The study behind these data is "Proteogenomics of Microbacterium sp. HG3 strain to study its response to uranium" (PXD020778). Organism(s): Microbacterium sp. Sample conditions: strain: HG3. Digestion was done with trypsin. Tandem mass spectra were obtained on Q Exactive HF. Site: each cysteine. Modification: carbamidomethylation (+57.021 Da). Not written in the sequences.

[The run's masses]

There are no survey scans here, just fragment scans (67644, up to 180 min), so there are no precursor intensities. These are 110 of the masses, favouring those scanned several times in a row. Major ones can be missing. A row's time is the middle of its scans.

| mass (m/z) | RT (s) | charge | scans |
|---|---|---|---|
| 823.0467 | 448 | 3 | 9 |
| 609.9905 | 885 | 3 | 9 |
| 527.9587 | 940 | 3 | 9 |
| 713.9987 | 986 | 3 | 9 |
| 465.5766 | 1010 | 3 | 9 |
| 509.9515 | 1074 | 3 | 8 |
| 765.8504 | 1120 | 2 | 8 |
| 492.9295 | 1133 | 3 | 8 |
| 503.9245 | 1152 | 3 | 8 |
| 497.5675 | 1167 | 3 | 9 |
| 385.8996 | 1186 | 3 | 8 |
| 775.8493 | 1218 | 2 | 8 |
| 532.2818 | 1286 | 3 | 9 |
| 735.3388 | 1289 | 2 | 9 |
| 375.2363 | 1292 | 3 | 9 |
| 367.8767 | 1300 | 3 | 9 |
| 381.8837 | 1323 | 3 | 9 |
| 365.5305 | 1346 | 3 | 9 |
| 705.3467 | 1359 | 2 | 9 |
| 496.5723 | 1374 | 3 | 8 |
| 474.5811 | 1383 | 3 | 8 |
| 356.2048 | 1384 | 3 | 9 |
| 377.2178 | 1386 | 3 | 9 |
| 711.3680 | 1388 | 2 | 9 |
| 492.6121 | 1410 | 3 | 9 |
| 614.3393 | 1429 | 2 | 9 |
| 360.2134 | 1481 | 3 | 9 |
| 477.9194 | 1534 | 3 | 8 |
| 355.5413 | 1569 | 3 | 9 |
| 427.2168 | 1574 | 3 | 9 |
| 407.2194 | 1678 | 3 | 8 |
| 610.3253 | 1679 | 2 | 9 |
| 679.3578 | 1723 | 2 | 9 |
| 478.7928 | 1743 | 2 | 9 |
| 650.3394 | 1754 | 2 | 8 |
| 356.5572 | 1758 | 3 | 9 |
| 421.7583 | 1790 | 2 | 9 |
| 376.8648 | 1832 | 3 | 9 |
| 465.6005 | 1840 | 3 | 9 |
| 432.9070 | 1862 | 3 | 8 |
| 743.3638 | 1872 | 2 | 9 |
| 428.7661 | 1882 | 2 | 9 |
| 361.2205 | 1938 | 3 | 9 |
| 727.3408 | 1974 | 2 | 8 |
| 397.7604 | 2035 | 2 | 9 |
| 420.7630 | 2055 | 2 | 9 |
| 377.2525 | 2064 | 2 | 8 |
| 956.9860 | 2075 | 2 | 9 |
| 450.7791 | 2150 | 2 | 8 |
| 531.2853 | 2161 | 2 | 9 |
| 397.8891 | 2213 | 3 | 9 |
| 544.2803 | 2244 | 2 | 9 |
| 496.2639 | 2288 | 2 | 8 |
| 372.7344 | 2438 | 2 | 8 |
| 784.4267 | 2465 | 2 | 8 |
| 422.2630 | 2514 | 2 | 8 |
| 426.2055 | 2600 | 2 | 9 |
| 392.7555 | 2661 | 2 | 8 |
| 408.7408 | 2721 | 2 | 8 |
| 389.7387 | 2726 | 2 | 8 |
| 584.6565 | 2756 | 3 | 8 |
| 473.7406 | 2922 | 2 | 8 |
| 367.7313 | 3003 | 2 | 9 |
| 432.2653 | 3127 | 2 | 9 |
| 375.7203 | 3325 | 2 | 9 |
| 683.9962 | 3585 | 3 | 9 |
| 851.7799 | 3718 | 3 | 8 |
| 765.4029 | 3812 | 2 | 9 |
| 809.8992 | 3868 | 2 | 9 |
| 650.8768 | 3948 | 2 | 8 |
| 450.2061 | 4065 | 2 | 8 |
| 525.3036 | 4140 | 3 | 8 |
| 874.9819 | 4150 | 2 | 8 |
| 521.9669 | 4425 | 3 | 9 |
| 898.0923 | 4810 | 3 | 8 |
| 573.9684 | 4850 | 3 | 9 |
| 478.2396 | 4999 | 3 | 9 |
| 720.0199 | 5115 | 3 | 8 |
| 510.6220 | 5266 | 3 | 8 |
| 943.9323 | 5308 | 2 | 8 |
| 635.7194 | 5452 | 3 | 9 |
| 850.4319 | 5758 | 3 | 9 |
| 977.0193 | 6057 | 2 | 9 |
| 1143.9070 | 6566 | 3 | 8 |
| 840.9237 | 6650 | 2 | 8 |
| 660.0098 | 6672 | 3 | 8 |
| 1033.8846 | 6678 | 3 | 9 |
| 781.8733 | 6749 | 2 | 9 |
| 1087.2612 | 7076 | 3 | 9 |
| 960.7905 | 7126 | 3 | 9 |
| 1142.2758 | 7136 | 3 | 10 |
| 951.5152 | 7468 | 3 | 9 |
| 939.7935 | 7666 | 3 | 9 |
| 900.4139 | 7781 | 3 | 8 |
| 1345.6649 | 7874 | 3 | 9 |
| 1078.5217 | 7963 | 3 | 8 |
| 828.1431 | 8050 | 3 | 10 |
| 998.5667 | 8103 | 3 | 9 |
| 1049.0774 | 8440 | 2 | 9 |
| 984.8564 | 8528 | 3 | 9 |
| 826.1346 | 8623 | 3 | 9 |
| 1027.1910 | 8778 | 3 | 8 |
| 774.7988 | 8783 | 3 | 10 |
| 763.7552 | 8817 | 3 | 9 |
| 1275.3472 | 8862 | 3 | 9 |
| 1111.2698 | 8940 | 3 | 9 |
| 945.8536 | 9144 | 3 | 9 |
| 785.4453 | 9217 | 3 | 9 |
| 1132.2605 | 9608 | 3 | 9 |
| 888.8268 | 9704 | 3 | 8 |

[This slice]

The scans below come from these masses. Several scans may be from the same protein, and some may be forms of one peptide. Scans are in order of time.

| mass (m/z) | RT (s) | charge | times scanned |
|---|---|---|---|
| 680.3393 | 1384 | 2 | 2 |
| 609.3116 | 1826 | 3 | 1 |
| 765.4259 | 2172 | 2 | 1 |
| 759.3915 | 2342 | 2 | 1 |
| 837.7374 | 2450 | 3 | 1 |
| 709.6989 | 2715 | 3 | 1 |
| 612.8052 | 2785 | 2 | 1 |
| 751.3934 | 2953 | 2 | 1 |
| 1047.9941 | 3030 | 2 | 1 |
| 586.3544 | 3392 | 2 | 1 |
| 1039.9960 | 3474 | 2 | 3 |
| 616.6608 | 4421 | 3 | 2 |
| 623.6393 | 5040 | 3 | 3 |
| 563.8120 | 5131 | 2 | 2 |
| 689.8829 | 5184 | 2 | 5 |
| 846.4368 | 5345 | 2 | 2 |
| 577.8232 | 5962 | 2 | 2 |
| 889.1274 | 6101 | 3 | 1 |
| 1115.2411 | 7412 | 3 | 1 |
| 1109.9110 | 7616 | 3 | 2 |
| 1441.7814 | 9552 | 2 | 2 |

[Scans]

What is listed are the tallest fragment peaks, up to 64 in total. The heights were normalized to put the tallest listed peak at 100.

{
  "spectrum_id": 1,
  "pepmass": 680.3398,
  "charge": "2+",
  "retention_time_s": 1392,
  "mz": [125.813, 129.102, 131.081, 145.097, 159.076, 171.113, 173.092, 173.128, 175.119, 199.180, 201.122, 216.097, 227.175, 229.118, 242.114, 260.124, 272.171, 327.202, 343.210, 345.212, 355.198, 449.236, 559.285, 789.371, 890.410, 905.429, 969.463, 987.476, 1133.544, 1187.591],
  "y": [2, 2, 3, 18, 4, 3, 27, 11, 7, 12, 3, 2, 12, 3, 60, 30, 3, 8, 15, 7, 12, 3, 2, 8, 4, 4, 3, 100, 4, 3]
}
Annotated peaks:
987.476,y9
242.114,b3-H2O
260.124,b3
173.092,b2
145.097,a2
343.210,y3
355.198,b4-H2O
173.128,internal SI-CO
789.371,y7
175.119,y1
159.076,internal AS
272.171,y2
131.081,internal AS-CO
969.463,y9-H2O
1187.591,y11
201.122,internal SI
559.285,y5
Proposed sequence: TASIPTTETDAPR
Conf.: high, 99%
Other contenders: none
From: MFS transporter (F6W70_07275, A0AAD3ZZX3, Microbacterium maritypicum)

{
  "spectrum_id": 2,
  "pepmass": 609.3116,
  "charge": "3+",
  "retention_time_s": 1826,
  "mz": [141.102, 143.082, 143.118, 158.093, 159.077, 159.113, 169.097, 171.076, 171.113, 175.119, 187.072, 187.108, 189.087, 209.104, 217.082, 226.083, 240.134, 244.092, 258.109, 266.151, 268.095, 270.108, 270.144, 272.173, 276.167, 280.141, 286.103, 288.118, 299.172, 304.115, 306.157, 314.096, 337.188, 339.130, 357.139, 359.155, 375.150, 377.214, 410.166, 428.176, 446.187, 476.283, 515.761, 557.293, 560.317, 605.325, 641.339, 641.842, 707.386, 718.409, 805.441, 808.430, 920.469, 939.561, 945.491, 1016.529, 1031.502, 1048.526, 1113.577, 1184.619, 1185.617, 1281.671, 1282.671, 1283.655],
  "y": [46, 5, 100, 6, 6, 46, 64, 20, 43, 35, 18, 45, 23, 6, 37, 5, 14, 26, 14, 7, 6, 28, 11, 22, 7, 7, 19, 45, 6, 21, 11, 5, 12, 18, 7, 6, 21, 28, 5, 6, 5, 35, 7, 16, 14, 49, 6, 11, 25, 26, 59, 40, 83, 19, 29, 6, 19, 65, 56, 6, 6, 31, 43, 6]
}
Annotated peaks:
169.097,b2-H2O
1113.577,y10
159.113,a2
288.118,internal TDA
187.108,b2
1282.671,y12 13C
808.430,y7
175.119,y1
1281.671,y12
945.491,y8
270.108,internal TDA-H2O
707.386,y6
375.150,internal STDA
304.115,internal STD
286.103,internal STD-H2O
557.293,y10²⁺
560.317,y5
240.134,internal AAP
258.109,internal DAA
337.188,internal APAP
306.157,internal PAH
270.144,b3-H2O
266.151,internal PAP
1185.617,y11 13C
1184.619,y11
158.093,y1-NH3
641.339,y12²⁺
359.155,internal TDAA
1016.529,y9
Proposed sequence: VSTDAAPAPAHTFSQGIR
Conf.: high, 99%
Other contenders: none
From: RidA family protein (NMQ05_05565, A0ACD4B9K1, Microbacterium maritypicum)
Further peaks fit a co-eluting peptide: AVQDSLEVTTR [z=2] - b2 171.113, y2 276.167, b3 299.172, y3 377.214, y4 476.283, y5 605.325, y6 718.409, y7 805.441, y8 920.469, y9 1048.526

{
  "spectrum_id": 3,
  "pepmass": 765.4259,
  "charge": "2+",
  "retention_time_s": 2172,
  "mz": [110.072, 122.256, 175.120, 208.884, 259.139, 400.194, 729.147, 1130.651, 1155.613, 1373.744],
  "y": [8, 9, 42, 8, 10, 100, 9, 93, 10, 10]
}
Annotated peaks:
400.194,b4
1130.651,y11
175.120,y1
259.139,y2-NH3
1155.613,b12
1373.744,y14
Proposed sequence: RGADAQSTVIGVVTR
Conf.: fairly high, 90%
Other contenders: none

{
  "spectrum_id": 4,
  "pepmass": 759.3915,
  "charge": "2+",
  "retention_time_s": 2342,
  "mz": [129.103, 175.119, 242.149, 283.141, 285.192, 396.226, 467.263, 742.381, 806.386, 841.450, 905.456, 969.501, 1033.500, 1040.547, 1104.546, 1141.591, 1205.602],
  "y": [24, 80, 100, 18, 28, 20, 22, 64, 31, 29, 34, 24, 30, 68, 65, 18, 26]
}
Annotated peaks:
242.149,b3
175.119,y1
1040.547,y9-CH4SO
1104.546,y9
742.381,y6-CH4SO
905.456,y7
806.386,y6
1033.500,y8
841.450,y7-CH4SO
1205.602,y10
467.263,b6-H2O
396.226,b5-H2O
1141.591,y10-CH4SO
Proposed sequence: AGLATAQVNQELM(+15.99)R
Conf.: fairly high, 85%
Other contenders: AGIATAQVNQELM(+15.99)R (very low, 10%)

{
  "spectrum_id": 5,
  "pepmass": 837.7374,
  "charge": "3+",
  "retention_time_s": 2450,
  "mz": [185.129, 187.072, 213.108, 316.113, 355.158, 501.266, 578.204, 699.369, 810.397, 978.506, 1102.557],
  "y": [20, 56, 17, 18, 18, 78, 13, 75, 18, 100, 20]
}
Annotated peaks:
501.266,y5
699.369,y7
187.072,b2
1102.557,y10
185.129,internal AI
316.113,b3
810.397,y8-NH3
578.204,b5
Proposed sequence: GEEFDPQRHEAIFQQPTPGAEK
Conf.: fairly high, 90%
Other contenders: none
From: Protein GrpE (grpE, A0AAJ5VAQ6, Microbacterium maritypicum)

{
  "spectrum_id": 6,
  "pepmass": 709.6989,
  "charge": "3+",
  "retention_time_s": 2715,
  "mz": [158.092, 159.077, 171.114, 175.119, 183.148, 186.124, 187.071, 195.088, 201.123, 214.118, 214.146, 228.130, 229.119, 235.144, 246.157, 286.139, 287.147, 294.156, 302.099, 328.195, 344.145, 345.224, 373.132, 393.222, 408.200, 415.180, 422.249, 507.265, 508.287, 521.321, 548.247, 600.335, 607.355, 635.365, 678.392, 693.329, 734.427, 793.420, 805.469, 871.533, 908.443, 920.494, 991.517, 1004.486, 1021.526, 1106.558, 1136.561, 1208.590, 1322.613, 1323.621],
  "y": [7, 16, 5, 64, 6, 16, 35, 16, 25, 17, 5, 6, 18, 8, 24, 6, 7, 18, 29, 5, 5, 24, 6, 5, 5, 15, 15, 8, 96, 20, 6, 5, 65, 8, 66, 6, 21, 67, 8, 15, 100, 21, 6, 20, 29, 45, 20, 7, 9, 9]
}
Annotated peaks:
908.443,y8
508.287,y4
793.420,y7
678.392,y6
607.355,y5
175.119,y1
1106.558,b11
187.071,internal AD
302.099,internal DAD
1021.526,y9
201.123,internal DL-CO
246.157,y2
345.224,y3
920.494,b9
734.427,b7
521.321,b5
1004.486,y9-NH3
1136.561,y10
229.119,internal DL
294.156,internal VGH
214.118,internal VN
159.077,internal AD-CO
195.088,internal GH
186.124,internal VN-CO
422.249,b4
415.180,internal DADL
1323.621,y12 13C
1322.613,y12
635.365,b6
805.469,b8
158.092,y1-NH3
991.517,b10
373.132,internal ADAD
286.139,internal VAD
393.222,internal VGHV
328.195,y3-NH3
171.114,internal VA
344.145,internal DLD
408.200,internal GHVN
Proposed sequence: KVGHVNVADADLDDAVYVAR
Conf.: high, 99%
Other contenders: none

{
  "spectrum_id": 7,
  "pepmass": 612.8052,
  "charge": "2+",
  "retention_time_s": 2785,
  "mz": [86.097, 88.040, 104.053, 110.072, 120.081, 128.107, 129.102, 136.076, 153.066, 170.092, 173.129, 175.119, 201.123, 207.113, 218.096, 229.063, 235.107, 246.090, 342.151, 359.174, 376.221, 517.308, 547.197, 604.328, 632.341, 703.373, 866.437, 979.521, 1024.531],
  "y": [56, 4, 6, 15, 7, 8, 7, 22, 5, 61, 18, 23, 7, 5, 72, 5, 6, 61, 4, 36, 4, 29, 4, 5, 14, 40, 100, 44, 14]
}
Annotated peaks:
866.437,y8
218.096,a2
246.090,b2
86.097,imm(L/I)
979.521,y9
703.373,y7
359.174,b3
517.308,y5
175.119,y1
136.076,imm(Y)
632.341,y6
104.053,imm(M)
235.107,internal YA
229.063,b2-NH3
207.113,internal YA-CO
88.040,imm(D)
342.151,b3-NH3
Proposed sequence: NMIYADSAALR
Conf.: high, 99%
Other contenders: none

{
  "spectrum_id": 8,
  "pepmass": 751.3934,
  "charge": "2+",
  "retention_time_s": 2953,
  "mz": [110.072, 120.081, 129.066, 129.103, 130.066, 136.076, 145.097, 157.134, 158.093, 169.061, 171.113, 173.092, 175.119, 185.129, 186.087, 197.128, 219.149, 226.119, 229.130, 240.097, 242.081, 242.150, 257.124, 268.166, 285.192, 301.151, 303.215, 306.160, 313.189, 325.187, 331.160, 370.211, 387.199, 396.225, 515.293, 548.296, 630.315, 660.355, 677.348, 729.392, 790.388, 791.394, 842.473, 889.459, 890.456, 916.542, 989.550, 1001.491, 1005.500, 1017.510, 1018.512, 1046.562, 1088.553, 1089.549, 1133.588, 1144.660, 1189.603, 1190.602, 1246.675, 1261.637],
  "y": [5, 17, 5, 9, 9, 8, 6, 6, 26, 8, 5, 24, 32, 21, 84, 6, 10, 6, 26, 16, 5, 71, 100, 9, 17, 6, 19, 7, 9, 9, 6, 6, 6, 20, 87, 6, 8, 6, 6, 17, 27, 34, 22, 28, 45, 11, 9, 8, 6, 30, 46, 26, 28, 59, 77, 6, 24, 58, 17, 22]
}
Against scan 4, the neutral mass is about 16.00 Da lighter. The peaks in common include that scan's b3 and y1. Shifted by that mass: that scan's y6 to 790.388, y7 to 889.459, y8 to 1017.510, y9 to 1088.553, y10 to 1189.603.
Annotated peaks:
242.150,b3
175.119,y1
1017.510,y8
1088.553,y9
889.459,y7
790.388,y6
158.093,y1-NH3
1189.603,y10
396.225,b5-H2O
285.192,a4
313.189,b4
306.160,y2
301.151,internal TAQ
129.066,b2
Proposed sequence: AGLATAQVNQELMR
Conf.: fairly high, 85%
Other contenders: AGIATAQVNQELMR (very low, 10%)

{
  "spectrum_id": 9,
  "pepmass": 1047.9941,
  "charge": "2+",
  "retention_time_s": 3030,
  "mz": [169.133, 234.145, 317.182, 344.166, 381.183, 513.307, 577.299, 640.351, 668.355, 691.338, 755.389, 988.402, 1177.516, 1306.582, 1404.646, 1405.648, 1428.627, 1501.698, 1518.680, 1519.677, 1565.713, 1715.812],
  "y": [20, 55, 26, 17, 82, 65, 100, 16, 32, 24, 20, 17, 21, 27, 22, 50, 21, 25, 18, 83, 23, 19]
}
Annotated peaks:
577.299,y5
381.183,y3
513.307,y5-CH4SO
234.145,y2
668.355,b6
317.182,y3-CH4SO
691.338,y6
1404.646,b12
755.389,b7
1518.680,b13
344.166,internal PVM(+15.99)
Proposed sequence: LNFGVHSEEYEVNPVM(+15.99)SK
Conf.: fairly high, 90%
Other contenders: none
From: Citrate synthase (PWF71_11025, A0AAJ5V9N1, Microbacterium maritypicum)

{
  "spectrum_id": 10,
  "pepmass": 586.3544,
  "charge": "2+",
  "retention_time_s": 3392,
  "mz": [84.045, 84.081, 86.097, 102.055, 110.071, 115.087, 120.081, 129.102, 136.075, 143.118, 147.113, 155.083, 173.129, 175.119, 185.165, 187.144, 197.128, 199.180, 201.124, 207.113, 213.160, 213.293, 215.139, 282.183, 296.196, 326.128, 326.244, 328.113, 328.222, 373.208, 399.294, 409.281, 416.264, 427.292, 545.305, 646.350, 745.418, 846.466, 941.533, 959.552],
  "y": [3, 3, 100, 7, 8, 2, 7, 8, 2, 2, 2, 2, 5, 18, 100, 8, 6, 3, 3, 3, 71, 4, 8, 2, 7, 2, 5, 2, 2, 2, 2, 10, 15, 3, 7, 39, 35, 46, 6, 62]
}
Annotated peaks:
185.165,a2
86.097,imm(L/I)
213.160,b2
959.552,y9
846.466,y8
646.350,y6
745.418,y7
175.119,y1
416.264,y4
409.281,b4-H2O
215.139,internal LT
187.144,internal LT-CO
545.305,y5
102.055,imm(E)
197.128,internal LT-H2O
941.533,y9-H2O
326.244,b3
173.129,internal TV-CO
427.292,b4
201.124,internal TV
84.045,imm(E-H2O)
399.294,a4
328.222,internal ILT
Proposed sequence: VILTVTEGALR
Conf.: high, 99%
Other contenders: none

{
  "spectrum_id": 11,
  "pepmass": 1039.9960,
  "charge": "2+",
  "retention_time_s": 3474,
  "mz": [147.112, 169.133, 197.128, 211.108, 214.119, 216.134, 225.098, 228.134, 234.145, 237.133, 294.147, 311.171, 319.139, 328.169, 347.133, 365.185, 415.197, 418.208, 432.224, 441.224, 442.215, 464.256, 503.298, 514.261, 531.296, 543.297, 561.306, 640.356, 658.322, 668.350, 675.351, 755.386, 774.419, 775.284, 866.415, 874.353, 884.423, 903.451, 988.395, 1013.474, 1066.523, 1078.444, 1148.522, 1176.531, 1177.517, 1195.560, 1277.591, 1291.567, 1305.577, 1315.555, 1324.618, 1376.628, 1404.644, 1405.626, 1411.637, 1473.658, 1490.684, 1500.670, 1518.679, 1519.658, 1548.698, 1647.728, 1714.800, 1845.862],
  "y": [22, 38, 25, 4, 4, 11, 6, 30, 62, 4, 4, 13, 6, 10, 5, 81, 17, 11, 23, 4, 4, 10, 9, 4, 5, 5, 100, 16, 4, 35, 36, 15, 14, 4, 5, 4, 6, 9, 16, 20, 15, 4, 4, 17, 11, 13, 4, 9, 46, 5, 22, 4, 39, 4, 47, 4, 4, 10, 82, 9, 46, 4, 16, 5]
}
Relative to scan 9, the neutral mass is about 16.00 Da lighter. Recurring here: that scan's b6, b7, b12, b13 and y2. Moved by the same mass: scan 9's y3 to 365.185, y5 to 561.306, y6 to 675.351.
Annotated peaks:
561.306,y5
1518.679,b13
365.185,y3
234.145,y2
1411.637,y12
1548.698,y13
1305.577,b11
1404.644,b12
169.133,internal PV-CO
675.351,y6
668.350,b6
228.134,b2
197.128,internal PV
432.224,b4
147.112,y1
1324.618,y11
1013.474,b9
415.197,b4-NH3
1176.531,b10
640.356,a6
1714.800,b15
755.386,b7
1066.523,y9
774.419,y7
311.171,internal VNP
1195.560,y10
418.208,internal NFGV
216.134,y2-H2O
328.169,internal PVM
464.256,y4
1500.670,b13-H2O
903.451,y8
503.298,a5
884.423,b8
319.139,internal NFG
225.098,internal HS
1845.862,b16
543.297,y5-H2O
866.415,b8-H2O
531.296,b5
514.261,b5-NH3
214.119,internal VN
441.224,internal FGVH
1490.684,a13
442.215,internal NPVM
658.322,y6-NH3
237.133,internal VH
211.108,b2-NH3
Proposed sequence: LNFGVHSEEYEVNPVMSK
Conf.: high, 99%
Other contenders: none
From: Citrate synthase (PWF71_11025, A0AAJ5V9N1, Microbacterium maritypicum)

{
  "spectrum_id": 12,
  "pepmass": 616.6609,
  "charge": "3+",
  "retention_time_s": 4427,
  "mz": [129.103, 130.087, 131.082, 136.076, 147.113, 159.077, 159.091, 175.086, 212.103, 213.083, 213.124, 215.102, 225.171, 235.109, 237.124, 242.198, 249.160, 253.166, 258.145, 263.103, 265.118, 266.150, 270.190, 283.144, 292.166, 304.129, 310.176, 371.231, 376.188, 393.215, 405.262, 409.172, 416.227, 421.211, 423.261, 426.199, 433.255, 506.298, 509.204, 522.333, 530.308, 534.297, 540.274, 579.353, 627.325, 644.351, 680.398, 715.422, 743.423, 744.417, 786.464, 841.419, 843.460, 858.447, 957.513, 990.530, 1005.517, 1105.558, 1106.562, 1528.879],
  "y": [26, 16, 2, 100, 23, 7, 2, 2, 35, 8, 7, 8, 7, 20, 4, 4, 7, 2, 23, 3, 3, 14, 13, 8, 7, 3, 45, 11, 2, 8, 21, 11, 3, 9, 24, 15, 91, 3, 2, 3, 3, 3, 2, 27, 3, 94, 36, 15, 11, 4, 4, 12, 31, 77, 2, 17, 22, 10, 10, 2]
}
Annotated peaks:
136.076,imm(Y)
644.351,b5
433.255,b3
858.447,b7
310.176,y2
680.398,y6
212.103,internal PN
843.460,y7
579.353,y5
129.103,y1-H2O
423.261,y3
147.113,y1
258.145,internal TGV
1005.517,b8
405.262,a3
235.109,internal DF-CO
990.530,y8
130.087,y1-NH3
426.199,internal PNVD
715.422,a6
270.190,b2
841.419,b7-NH3
743.423,b6
371.231,internal TGVI
1106.562,y9 13C
1105.558,y9
421.211,b7-NH3²⁺
215.102,internal VD
292.166,y2-H2O
159.077,internal TG
242.198,a2
237.124,internal YT-CO
416.227,b3-NH3
627.325,b5-NH3
263.103,internal DF
530.308,b4
265.118,internal YT
522.333,y4
131.082,internal TG-CO
253.166,b2-NH3
Proposed sequence: RLYPNVDFYTGVIYK
Conf.: high, 99%
Other contenders: none
From: Citrate synthase (PWF71_11025, A0AAJ5V9N1, Microbacterium maritypicum)

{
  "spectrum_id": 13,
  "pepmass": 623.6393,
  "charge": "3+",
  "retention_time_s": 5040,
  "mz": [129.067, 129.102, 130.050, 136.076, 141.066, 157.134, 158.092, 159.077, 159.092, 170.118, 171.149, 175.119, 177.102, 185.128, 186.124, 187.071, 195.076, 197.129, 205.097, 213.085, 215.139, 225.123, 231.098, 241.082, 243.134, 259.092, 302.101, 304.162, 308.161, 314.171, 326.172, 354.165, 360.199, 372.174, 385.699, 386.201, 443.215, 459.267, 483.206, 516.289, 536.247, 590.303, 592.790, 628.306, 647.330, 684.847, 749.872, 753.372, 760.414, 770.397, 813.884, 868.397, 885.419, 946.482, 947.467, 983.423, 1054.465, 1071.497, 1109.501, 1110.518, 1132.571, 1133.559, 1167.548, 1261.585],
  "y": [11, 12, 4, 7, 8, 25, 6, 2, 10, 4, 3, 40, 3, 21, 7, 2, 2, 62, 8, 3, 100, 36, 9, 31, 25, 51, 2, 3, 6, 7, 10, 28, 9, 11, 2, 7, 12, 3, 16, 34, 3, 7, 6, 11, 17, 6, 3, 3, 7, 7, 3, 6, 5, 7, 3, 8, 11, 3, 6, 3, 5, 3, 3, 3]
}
Annotated peaks:
215.139,a2
259.092,internal EE
175.119,y1
225.123,b2-H2O
241.082,internal EE-H2O
354.165,b3-H2O
157.134,internal LA-CO
243.134,b2
185.128,internal LA
483.206,b4-H2O
443.215,y6²⁺
372.174,b3
628.306,y10²⁺
1054.465,y8-NH3
231.098,internal EE-CO
983.423,y7-NH3
770.397,y5
136.076,imm(Y)
590.303,y4-NH3
314.171,internal ELA
684.847,y11²⁺
158.092,y1-NH3
592.790,y9²⁺
868.397,y6-NH3
885.419,y6
813.884,y13²⁺
1167.548,y9-NH3
304.162,y2
753.372,y5-NH3
1071.497,y8
536.247,y8²⁺
187.071,internal AD
385.699,y5²⁺
159.077,internal AD-CO
302.101,internal ADD
Proposed sequence: ELEELALADDYFRER
Conf.: high, 99%
Other contenders: none
From: Citrate synthase (PWF71_11025, A0AAJ5V9N1, Microbacterium maritypicum)
Further peaks fit a co-eluting peptide: FGFAGKEWGELMGVANR [z=3] - b2 205.097, y3 360.199, y4 459.267, y5 516.289, y6 647.330, y7 760.414, y9 946.482, b10 1109.501

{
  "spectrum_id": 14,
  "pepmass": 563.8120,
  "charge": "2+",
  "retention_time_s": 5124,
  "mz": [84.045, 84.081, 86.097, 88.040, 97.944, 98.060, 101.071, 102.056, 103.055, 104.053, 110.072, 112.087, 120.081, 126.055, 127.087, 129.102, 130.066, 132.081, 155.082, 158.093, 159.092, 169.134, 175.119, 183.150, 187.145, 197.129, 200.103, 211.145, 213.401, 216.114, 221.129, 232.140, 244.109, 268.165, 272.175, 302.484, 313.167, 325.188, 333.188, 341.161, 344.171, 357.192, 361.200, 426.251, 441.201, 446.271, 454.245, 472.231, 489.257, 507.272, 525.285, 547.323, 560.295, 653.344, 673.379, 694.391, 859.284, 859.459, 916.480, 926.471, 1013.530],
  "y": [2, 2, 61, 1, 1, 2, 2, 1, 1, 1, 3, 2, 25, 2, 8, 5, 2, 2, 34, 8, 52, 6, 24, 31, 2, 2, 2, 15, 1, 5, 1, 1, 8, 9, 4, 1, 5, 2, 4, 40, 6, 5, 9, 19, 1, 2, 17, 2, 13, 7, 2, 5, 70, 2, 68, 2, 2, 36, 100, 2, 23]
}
Annotated peaks:
916.480,y7
560.295,y4
673.379,y5
86.097,imm(L/I)
159.092,imm(W)
341.161,internal PGW
859.459,y6
155.082,internal PG
183.150,a2
175.119,y1
1013.530,y8
426.251,a4
454.245,b4
211.145,b2
489.257,y3
361.200,y2
268.165,b3
127.087,internal PG-CO
244.109,internal GW
158.093,y1-NH3
507.272,y8²⁺
344.171,y2-NH3
216.114,internal GW-CO
357.192,internal GWL
525.285,internal PGWLA
84.045,imm(Q-NH3)
653.344,internal PGWLAQ
472.231,y3-NH3
101.071,imm(Q)
112.087,imm(R-NH3)
200.103,internal AQ
Proposed sequence: LPGWLAQWR
Conf.: high, 99%
Other contenders: none
From: Citrate synthase (PWF71_11025, A0AAJ5V9N1, Microbacterium maritypicum)

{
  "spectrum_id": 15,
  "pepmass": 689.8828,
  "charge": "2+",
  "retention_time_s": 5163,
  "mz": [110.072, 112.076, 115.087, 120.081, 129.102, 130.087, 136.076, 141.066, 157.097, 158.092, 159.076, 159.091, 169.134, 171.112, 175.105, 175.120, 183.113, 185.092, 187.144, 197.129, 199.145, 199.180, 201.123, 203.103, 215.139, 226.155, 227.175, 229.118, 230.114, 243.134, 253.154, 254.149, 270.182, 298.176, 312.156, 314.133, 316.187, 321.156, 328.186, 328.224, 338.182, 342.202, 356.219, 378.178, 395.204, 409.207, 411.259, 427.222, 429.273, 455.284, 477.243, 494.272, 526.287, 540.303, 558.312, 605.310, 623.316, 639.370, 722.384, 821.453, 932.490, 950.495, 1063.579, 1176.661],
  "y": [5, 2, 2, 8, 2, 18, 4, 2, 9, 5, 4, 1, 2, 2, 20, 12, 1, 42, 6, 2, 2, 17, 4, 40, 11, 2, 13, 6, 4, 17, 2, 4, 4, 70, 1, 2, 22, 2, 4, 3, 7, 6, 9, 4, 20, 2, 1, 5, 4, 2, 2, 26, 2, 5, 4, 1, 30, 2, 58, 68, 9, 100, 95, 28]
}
Annotated peaks:
950.495,y8
1063.579,y9
298.176,b3-H2O
821.453,y7
722.384,y6
185.092,b2-H2O
203.103,b2
623.316,y5
1176.661,y10
494.272,y4
316.187,b3
395.204,y3
243.134,internal LE
199.180,internal IL-CO
227.175,internal IL
175.120,y1
215.139,internal TI
356.219,internal ILE
932.490,y8-H2O
157.097,internal VG
338.182,y2
187.144,internal TI-CO
342.202,internal LEV
229.118,internal EV
540.303,b5-H2O
158.092,y1-NH3
558.312,b5
378.178,y3-NH3
328.186,internal EVV
201.123,internal EV-CO
136.076,imm(Y)
429.273,b4
328.224,internal TIL
321.156,y2-NH3
197.129,internal TI-H2O
129.102,internal VG-CO
477.243,y4-NH3
199.145,internal VV
455.284,internal ILEV
411.259,b4-H2O
605.310,y5-H2O
Proposed sequence: TTILEVVEVGYR
Conf.: high, 99%
Other contenders: none
From: Protein GrpE (grpE, A0AAJ5VAQ6, Microbacterium maritypicum)

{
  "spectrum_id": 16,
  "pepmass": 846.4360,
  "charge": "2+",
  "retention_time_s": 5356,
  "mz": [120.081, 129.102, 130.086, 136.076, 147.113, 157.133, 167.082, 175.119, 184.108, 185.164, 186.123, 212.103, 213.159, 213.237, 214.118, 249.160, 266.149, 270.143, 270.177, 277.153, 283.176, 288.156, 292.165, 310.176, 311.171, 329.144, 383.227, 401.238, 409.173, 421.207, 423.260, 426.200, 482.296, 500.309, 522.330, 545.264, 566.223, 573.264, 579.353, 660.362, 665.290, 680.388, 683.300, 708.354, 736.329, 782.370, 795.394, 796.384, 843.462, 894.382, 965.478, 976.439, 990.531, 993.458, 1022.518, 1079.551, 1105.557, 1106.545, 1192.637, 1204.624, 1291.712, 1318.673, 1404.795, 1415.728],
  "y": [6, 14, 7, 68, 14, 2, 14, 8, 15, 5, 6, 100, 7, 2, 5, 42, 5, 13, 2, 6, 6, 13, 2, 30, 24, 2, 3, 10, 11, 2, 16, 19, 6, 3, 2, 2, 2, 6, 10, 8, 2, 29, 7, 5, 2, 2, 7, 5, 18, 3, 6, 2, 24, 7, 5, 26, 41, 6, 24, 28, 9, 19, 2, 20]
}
Against scan 12, this peptide measures about 156.10 Da lighter. Shared peaks include that scan's y1, y2, y3, y4, y5, y7, y8 and y9. Shifted by that mass: scan 12's b3 to 277.153 (b2 here).
Annotated peaks:
212.103,internal PN
136.076,imm(Y)
249.160,a2
1105.557,y9
310.176,y2
1204.624,y10
990.531,y8
311.171,internal PNV
1415.728,y12
426.200,internal PNVD
1318.673,y11
843.462,y7
423.260,y3
184.108,internal PN-CO
129.102,y1-H2O
147.113,y1
579.353,y5
213.159,internal VI
130.086,y1-NH3
573.264,internal PNVDF
186.123,internal NV-CO
120.081,imm(F)
277.153,b2
214.118,internal NV
185.164,internal VI-CO
522.330,y4
421.207,internal YTGV
736.329,internal PNVDFY
292.165,y2-H2O
329.144,internal NVD
Proposed sequence: LYPNVDFYTGVIYK
Conf.: high, 99%
Other contenders: none
From: Citrate synthase (PWF71_11025, A0AAJ5V9N1, Microbacterium maritypicum)

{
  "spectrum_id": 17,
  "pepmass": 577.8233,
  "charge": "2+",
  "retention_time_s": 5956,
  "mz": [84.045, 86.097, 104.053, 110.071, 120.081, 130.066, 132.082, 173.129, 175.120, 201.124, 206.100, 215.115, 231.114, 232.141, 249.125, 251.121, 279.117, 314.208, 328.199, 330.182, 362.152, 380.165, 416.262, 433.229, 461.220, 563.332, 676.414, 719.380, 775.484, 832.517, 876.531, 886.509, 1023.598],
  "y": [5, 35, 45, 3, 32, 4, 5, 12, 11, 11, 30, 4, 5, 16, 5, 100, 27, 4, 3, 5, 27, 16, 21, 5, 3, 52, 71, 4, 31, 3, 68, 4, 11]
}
Annotated peaks:
251.121,a2
676.414,y6
876.531,y8
563.332,y5
104.053,imm(M)
86.097,imm(L/I)
120.081,imm(F)
775.484,y7
362.152,b3-H2O
279.117,b2
416.262,y4
232.141,y2
380.165,b3
173.129,internal TV-CO
201.124,internal TV
175.120,y1
1023.598,y9
249.125,internal FT
231.114,internal FT-H2O
314.208,internal TVL
215.115,y2-NH3
328.199,y3-NH3
461.220,b4-H2O
Proposed sequence: MFTVLFAIGR
Conf.: high, 99%
Other contenders: none
From: Citrate synthase (PWF71_11025, A0AAJ5V9N1, Microbacterium maritypicum)

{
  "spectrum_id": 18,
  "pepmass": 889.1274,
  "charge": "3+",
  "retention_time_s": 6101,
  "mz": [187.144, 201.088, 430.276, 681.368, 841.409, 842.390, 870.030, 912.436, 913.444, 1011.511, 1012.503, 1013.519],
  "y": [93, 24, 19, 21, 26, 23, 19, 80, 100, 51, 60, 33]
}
Annotated peaks:
913.444,y7 13C
187.144,a2
912.436,y7
1011.511,y8
841.409,y6
201.088,internal AE
681.368,y5
Proposed sequence: TLPHGIVHADDALAELVACFPVYR selected as M+1
Conf.: low, 60%
Other contenders: other (low, 40%)

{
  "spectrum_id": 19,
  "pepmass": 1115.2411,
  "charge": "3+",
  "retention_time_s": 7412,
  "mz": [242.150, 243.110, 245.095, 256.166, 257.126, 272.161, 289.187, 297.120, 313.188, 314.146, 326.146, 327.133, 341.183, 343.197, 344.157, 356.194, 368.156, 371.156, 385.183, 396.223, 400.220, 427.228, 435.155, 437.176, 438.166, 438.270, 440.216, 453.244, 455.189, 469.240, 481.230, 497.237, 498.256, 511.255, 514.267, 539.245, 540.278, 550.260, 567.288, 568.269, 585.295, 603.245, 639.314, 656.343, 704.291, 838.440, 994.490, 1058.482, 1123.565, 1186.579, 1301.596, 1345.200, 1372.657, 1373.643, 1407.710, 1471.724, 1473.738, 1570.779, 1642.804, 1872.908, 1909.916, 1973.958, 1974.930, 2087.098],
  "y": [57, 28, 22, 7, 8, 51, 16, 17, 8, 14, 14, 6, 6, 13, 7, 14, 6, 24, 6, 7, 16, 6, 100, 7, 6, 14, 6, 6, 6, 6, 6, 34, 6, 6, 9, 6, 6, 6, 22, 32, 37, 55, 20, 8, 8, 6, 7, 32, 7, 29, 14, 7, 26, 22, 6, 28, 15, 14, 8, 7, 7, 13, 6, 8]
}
Annotated peaks:
435.155,y4
242.150,internal LQ
603.245,y6
272.161,b3
585.295,b6
497.237,b5-NH3
568.269,b6-NH3
1058.482,y10
1186.579,y11
243.110,internal QN
1471.724,y14
1372.657,y13
371.156,y4-CH4SO
245.095,internal PM(+15.99)
567.288,b6-H2O
639.314,b7-NH3
400.220,b4
1570.779,y15
314.146,internal QNA
1301.596,y12
356.194,internal LQN
343.197,internal AASI
514.267,b5
704.291,y7
257.126,internal NAA
656.343,b7
313.188,internal ALQ
994.490,y10-CH4SO
344.157,internal NAAS
256.166,internal IAA
1407.710,y14-CH4SO
539.245,y6-CH4SO
341.183,internal DKP
838.440,b9-H2O
385.183,internal QNAA
427.228,internal ALQN
Proposed sequence: SALQNAASIAALFLTTEAVVADKPEKTPAPM(+15.99)GD
Conf.: fairly high, 90%
Other contenders: none

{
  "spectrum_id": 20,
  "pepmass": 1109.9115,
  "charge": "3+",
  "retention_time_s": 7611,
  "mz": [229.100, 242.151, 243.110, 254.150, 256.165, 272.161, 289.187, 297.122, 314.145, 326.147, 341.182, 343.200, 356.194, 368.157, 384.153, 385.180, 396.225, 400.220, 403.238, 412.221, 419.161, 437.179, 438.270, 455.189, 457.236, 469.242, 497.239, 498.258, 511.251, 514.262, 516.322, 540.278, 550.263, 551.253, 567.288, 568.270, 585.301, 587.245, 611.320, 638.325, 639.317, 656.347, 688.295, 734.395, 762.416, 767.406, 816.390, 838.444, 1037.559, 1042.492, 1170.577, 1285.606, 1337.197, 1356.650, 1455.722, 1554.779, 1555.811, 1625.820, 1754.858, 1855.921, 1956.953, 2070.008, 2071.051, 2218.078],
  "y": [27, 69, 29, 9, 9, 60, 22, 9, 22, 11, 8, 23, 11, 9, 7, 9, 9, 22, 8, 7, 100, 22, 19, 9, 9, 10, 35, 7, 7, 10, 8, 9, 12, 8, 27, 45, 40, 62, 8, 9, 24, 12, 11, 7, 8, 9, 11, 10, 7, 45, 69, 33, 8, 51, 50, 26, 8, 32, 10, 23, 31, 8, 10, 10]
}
Against scan 19, the neutral mass is about 15.99 Da lighter. Recurring here: scan 19's b3, b4, b5, b6 and b7. Shifted by that mass: scan 19's y4 to 419.161, y6 to 587.245, y7 to 688.295, y10 to 1042.492, y11 to 1170.577.
Annotated peaks:
419.161,y4
1170.577,y11
242.151,internal LQ
587.245,y6
272.161,b3
1356.650,y13
1455.722,y14
1042.492,y10
568.270,b6-NH3
585.301,b6
497.239,b5-NH3
1285.606,y12
1625.820,y16
1956.953,y19
243.110,internal QN
229.100,internal PM
567.288,b6-H2O
1554.779,y15
639.317,b7-NH3
1855.921,y18
343.200,internal AASI
314.145,internal QNA
400.220,b4
656.347,b7
816.390,y8
688.295,y7
356.194,internal LQN
838.444,b9-H2O
1754.858,y17
514.262,b5
256.165,internal IAA
385.180,internal QNAA
254.150,b3-H2O
638.325,b7-H2O
341.182,internal DKP
2070.008,y20
412.221,internal ADKP
Proposed sequence: SALQNAASIAALFLTTEAVVADKPEKTPAPMGD
Conf.: high, 99%
Other contenders: none

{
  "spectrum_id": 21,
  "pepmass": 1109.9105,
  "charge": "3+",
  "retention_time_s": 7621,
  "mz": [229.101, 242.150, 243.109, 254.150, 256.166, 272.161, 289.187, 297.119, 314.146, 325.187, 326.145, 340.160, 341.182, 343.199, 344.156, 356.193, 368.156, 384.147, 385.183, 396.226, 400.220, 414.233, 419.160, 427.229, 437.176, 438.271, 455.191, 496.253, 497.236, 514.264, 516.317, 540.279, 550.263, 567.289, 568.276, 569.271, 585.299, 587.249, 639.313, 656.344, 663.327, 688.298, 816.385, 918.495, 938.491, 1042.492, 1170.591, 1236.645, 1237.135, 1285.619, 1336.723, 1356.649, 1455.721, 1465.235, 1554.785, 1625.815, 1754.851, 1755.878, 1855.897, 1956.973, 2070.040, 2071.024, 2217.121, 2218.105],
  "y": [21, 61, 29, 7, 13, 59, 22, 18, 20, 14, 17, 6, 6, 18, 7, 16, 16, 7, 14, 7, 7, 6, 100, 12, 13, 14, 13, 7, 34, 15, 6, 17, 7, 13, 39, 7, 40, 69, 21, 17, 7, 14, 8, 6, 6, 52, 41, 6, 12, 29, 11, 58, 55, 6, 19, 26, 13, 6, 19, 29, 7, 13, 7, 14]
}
The same precursor as scan 20 and at about the same time. Shared peaks include scan 20's y13, y14, y15, y16, y17, y18, y19 and y20.
Annotated peaks:
419.160,y4
587.249,y6
242.150,internal LQ
272.161,b3
1356.649,y13
1455.721,y14
1042.492,y10
1170.591,y11
585.299,b6
568.276,b6-NH3
497.236,b5-NH3
1956.973,y19
243.109,internal QN
1285.619,y12
1625.815,y16
639.313,b7-NH3
229.101,internal PM
314.146,internal QNA
1855.897,y18
1554.785,y15
343.199,internal AASI
656.344,b7
356.193,internal LQN
514.264,b5
385.183,internal QNAA
688.298,y7
1754.851,y17
567.289,b6-H2O
256.166,internal IAA
427.229,internal ALQN
1336.723,y26²⁺
816.385,y8
400.220,b4
2217.121,y21
254.150,b3-H2O
2070.040,y20
496.253,b5-H2O
344.156,internal NAAS
414.233,internal VADK
1236.645,y24²⁺
341.182,internal DKP
Proposed sequence: SALQNAASIAALFLTTEAVVADKPEKTPAPMGD
Conf.: high, 99%
Other contenders: none

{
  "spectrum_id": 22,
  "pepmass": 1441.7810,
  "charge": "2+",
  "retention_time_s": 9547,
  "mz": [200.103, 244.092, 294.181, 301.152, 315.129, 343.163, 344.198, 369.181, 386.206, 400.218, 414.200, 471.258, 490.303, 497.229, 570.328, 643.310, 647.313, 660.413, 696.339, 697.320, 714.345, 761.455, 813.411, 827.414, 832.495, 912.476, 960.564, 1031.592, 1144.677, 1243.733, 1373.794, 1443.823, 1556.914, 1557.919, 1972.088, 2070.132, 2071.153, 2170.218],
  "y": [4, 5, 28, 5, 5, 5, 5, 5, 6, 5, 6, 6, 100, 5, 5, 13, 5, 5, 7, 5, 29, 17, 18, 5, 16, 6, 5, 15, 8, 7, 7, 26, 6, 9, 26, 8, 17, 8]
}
Annotated peaks:
490.303,y4
714.345,b8
294.181,y2
1443.823,y14
813.411,b9
761.455,y7
832.495,y8
1031.592,y10
643.310,b7
1557.919,y15 13C
2070.132,y20
1144.677,y11
696.339,b8-H2O
1243.733,y12
386.206,a5
414.200,b5
1556.914,y15
912.476,b10
660.413,y6
960.564,y9
244.092,b3
497.229,b6-H2O
301.152,internal ATQ
343.163,b4
697.320,b8-NH3
344.198,internal PVF
400.218,internal VATQ
200.103,internal QA
Proposed sequence: AGDVATQAVVDEGLIAEVLAQATGIPVFK
Conf.: high, 99%
Other contenders: none

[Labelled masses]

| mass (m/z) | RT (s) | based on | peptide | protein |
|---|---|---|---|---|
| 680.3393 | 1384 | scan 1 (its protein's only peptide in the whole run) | TASIPTTETDAPR | MFS transporter (A0AAD3ZZX3) (rests on one peptide) |
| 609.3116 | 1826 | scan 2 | VSTDAAPAPAHTFSQGIR | RidA family protein (A0ACD4B9K1) |
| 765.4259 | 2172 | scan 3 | RGADAQSTVIGVVTR | - |
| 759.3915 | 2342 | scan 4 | AGLATAQVNQELM(+15.99)R | - |
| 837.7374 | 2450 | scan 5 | GEEFDPQRHEAIFQQPTPGAEK | grpE |
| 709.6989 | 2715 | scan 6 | KVGHVNVADADLDDAVYVAR | - |
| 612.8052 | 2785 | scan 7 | NMIYADSAALR | - |
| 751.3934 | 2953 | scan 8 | AGLATAQVNQELMR | - |
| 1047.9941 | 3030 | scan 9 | LNFGVHSEEYEVNPVM(+15.99)SK | Citrate synthase (A0AAJ5V9N1) |
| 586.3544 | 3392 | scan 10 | VILTVTEGALR | - |
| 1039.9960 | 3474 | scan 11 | LNFGVHSEEYEVNPVMSK | Citrate synthase (A0AAJ5V9N1) |
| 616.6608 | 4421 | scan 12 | RLYPNVDFYTGVIYK | Citrate synthase (A0AAJ5V9N1) |
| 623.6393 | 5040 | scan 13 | ELEELALADDYFRER | Citrate synthase (A0AAJ5V9N1) |
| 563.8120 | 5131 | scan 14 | LPGWLAQWR | Citrate synthase (A0AAJ5V9N1) |
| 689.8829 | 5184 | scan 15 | TTILEVVEVGYR | grpE |
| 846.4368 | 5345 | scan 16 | LYPNVDFYTGVIYK | Citrate synthase (A0AAJ5V9N1) |
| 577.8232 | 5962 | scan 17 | MFTVLFAIGR | Citrate synthase (A0AAJ5V9N1) |
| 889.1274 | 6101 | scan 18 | TLPHGIVHADDALAELVACFPVYR selected as M+1 (uncertain) | - |
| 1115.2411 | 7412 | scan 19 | SALQNAASIAALFLTTEAVVADKPEKTPAPM(+15.99)GD | - |
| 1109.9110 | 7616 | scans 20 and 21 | SALQNAASIAALFLTTEAVVADKPEKTPAPMGD | - |
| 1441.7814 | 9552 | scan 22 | AGDVATQAVVDEGLIAEVLAQATGIPVFK | - |

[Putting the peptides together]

- Scans 5 and 15: 2 peptides of Protein GrpE (grpE, A0AAJ5VAQ6, Microbacterium maritypicum). These scans cover residues 166-199 of its 217 residues.
- Scans 9, 11, 12, 13, 14, 16 and 17: 6 peptides of Citrate synthase (PWF71_11025, A0AAJ5V9N1, Microbacterium maritypicum). These scans cover residues 204-221, 346-375 and 383-401 of its 429 residues.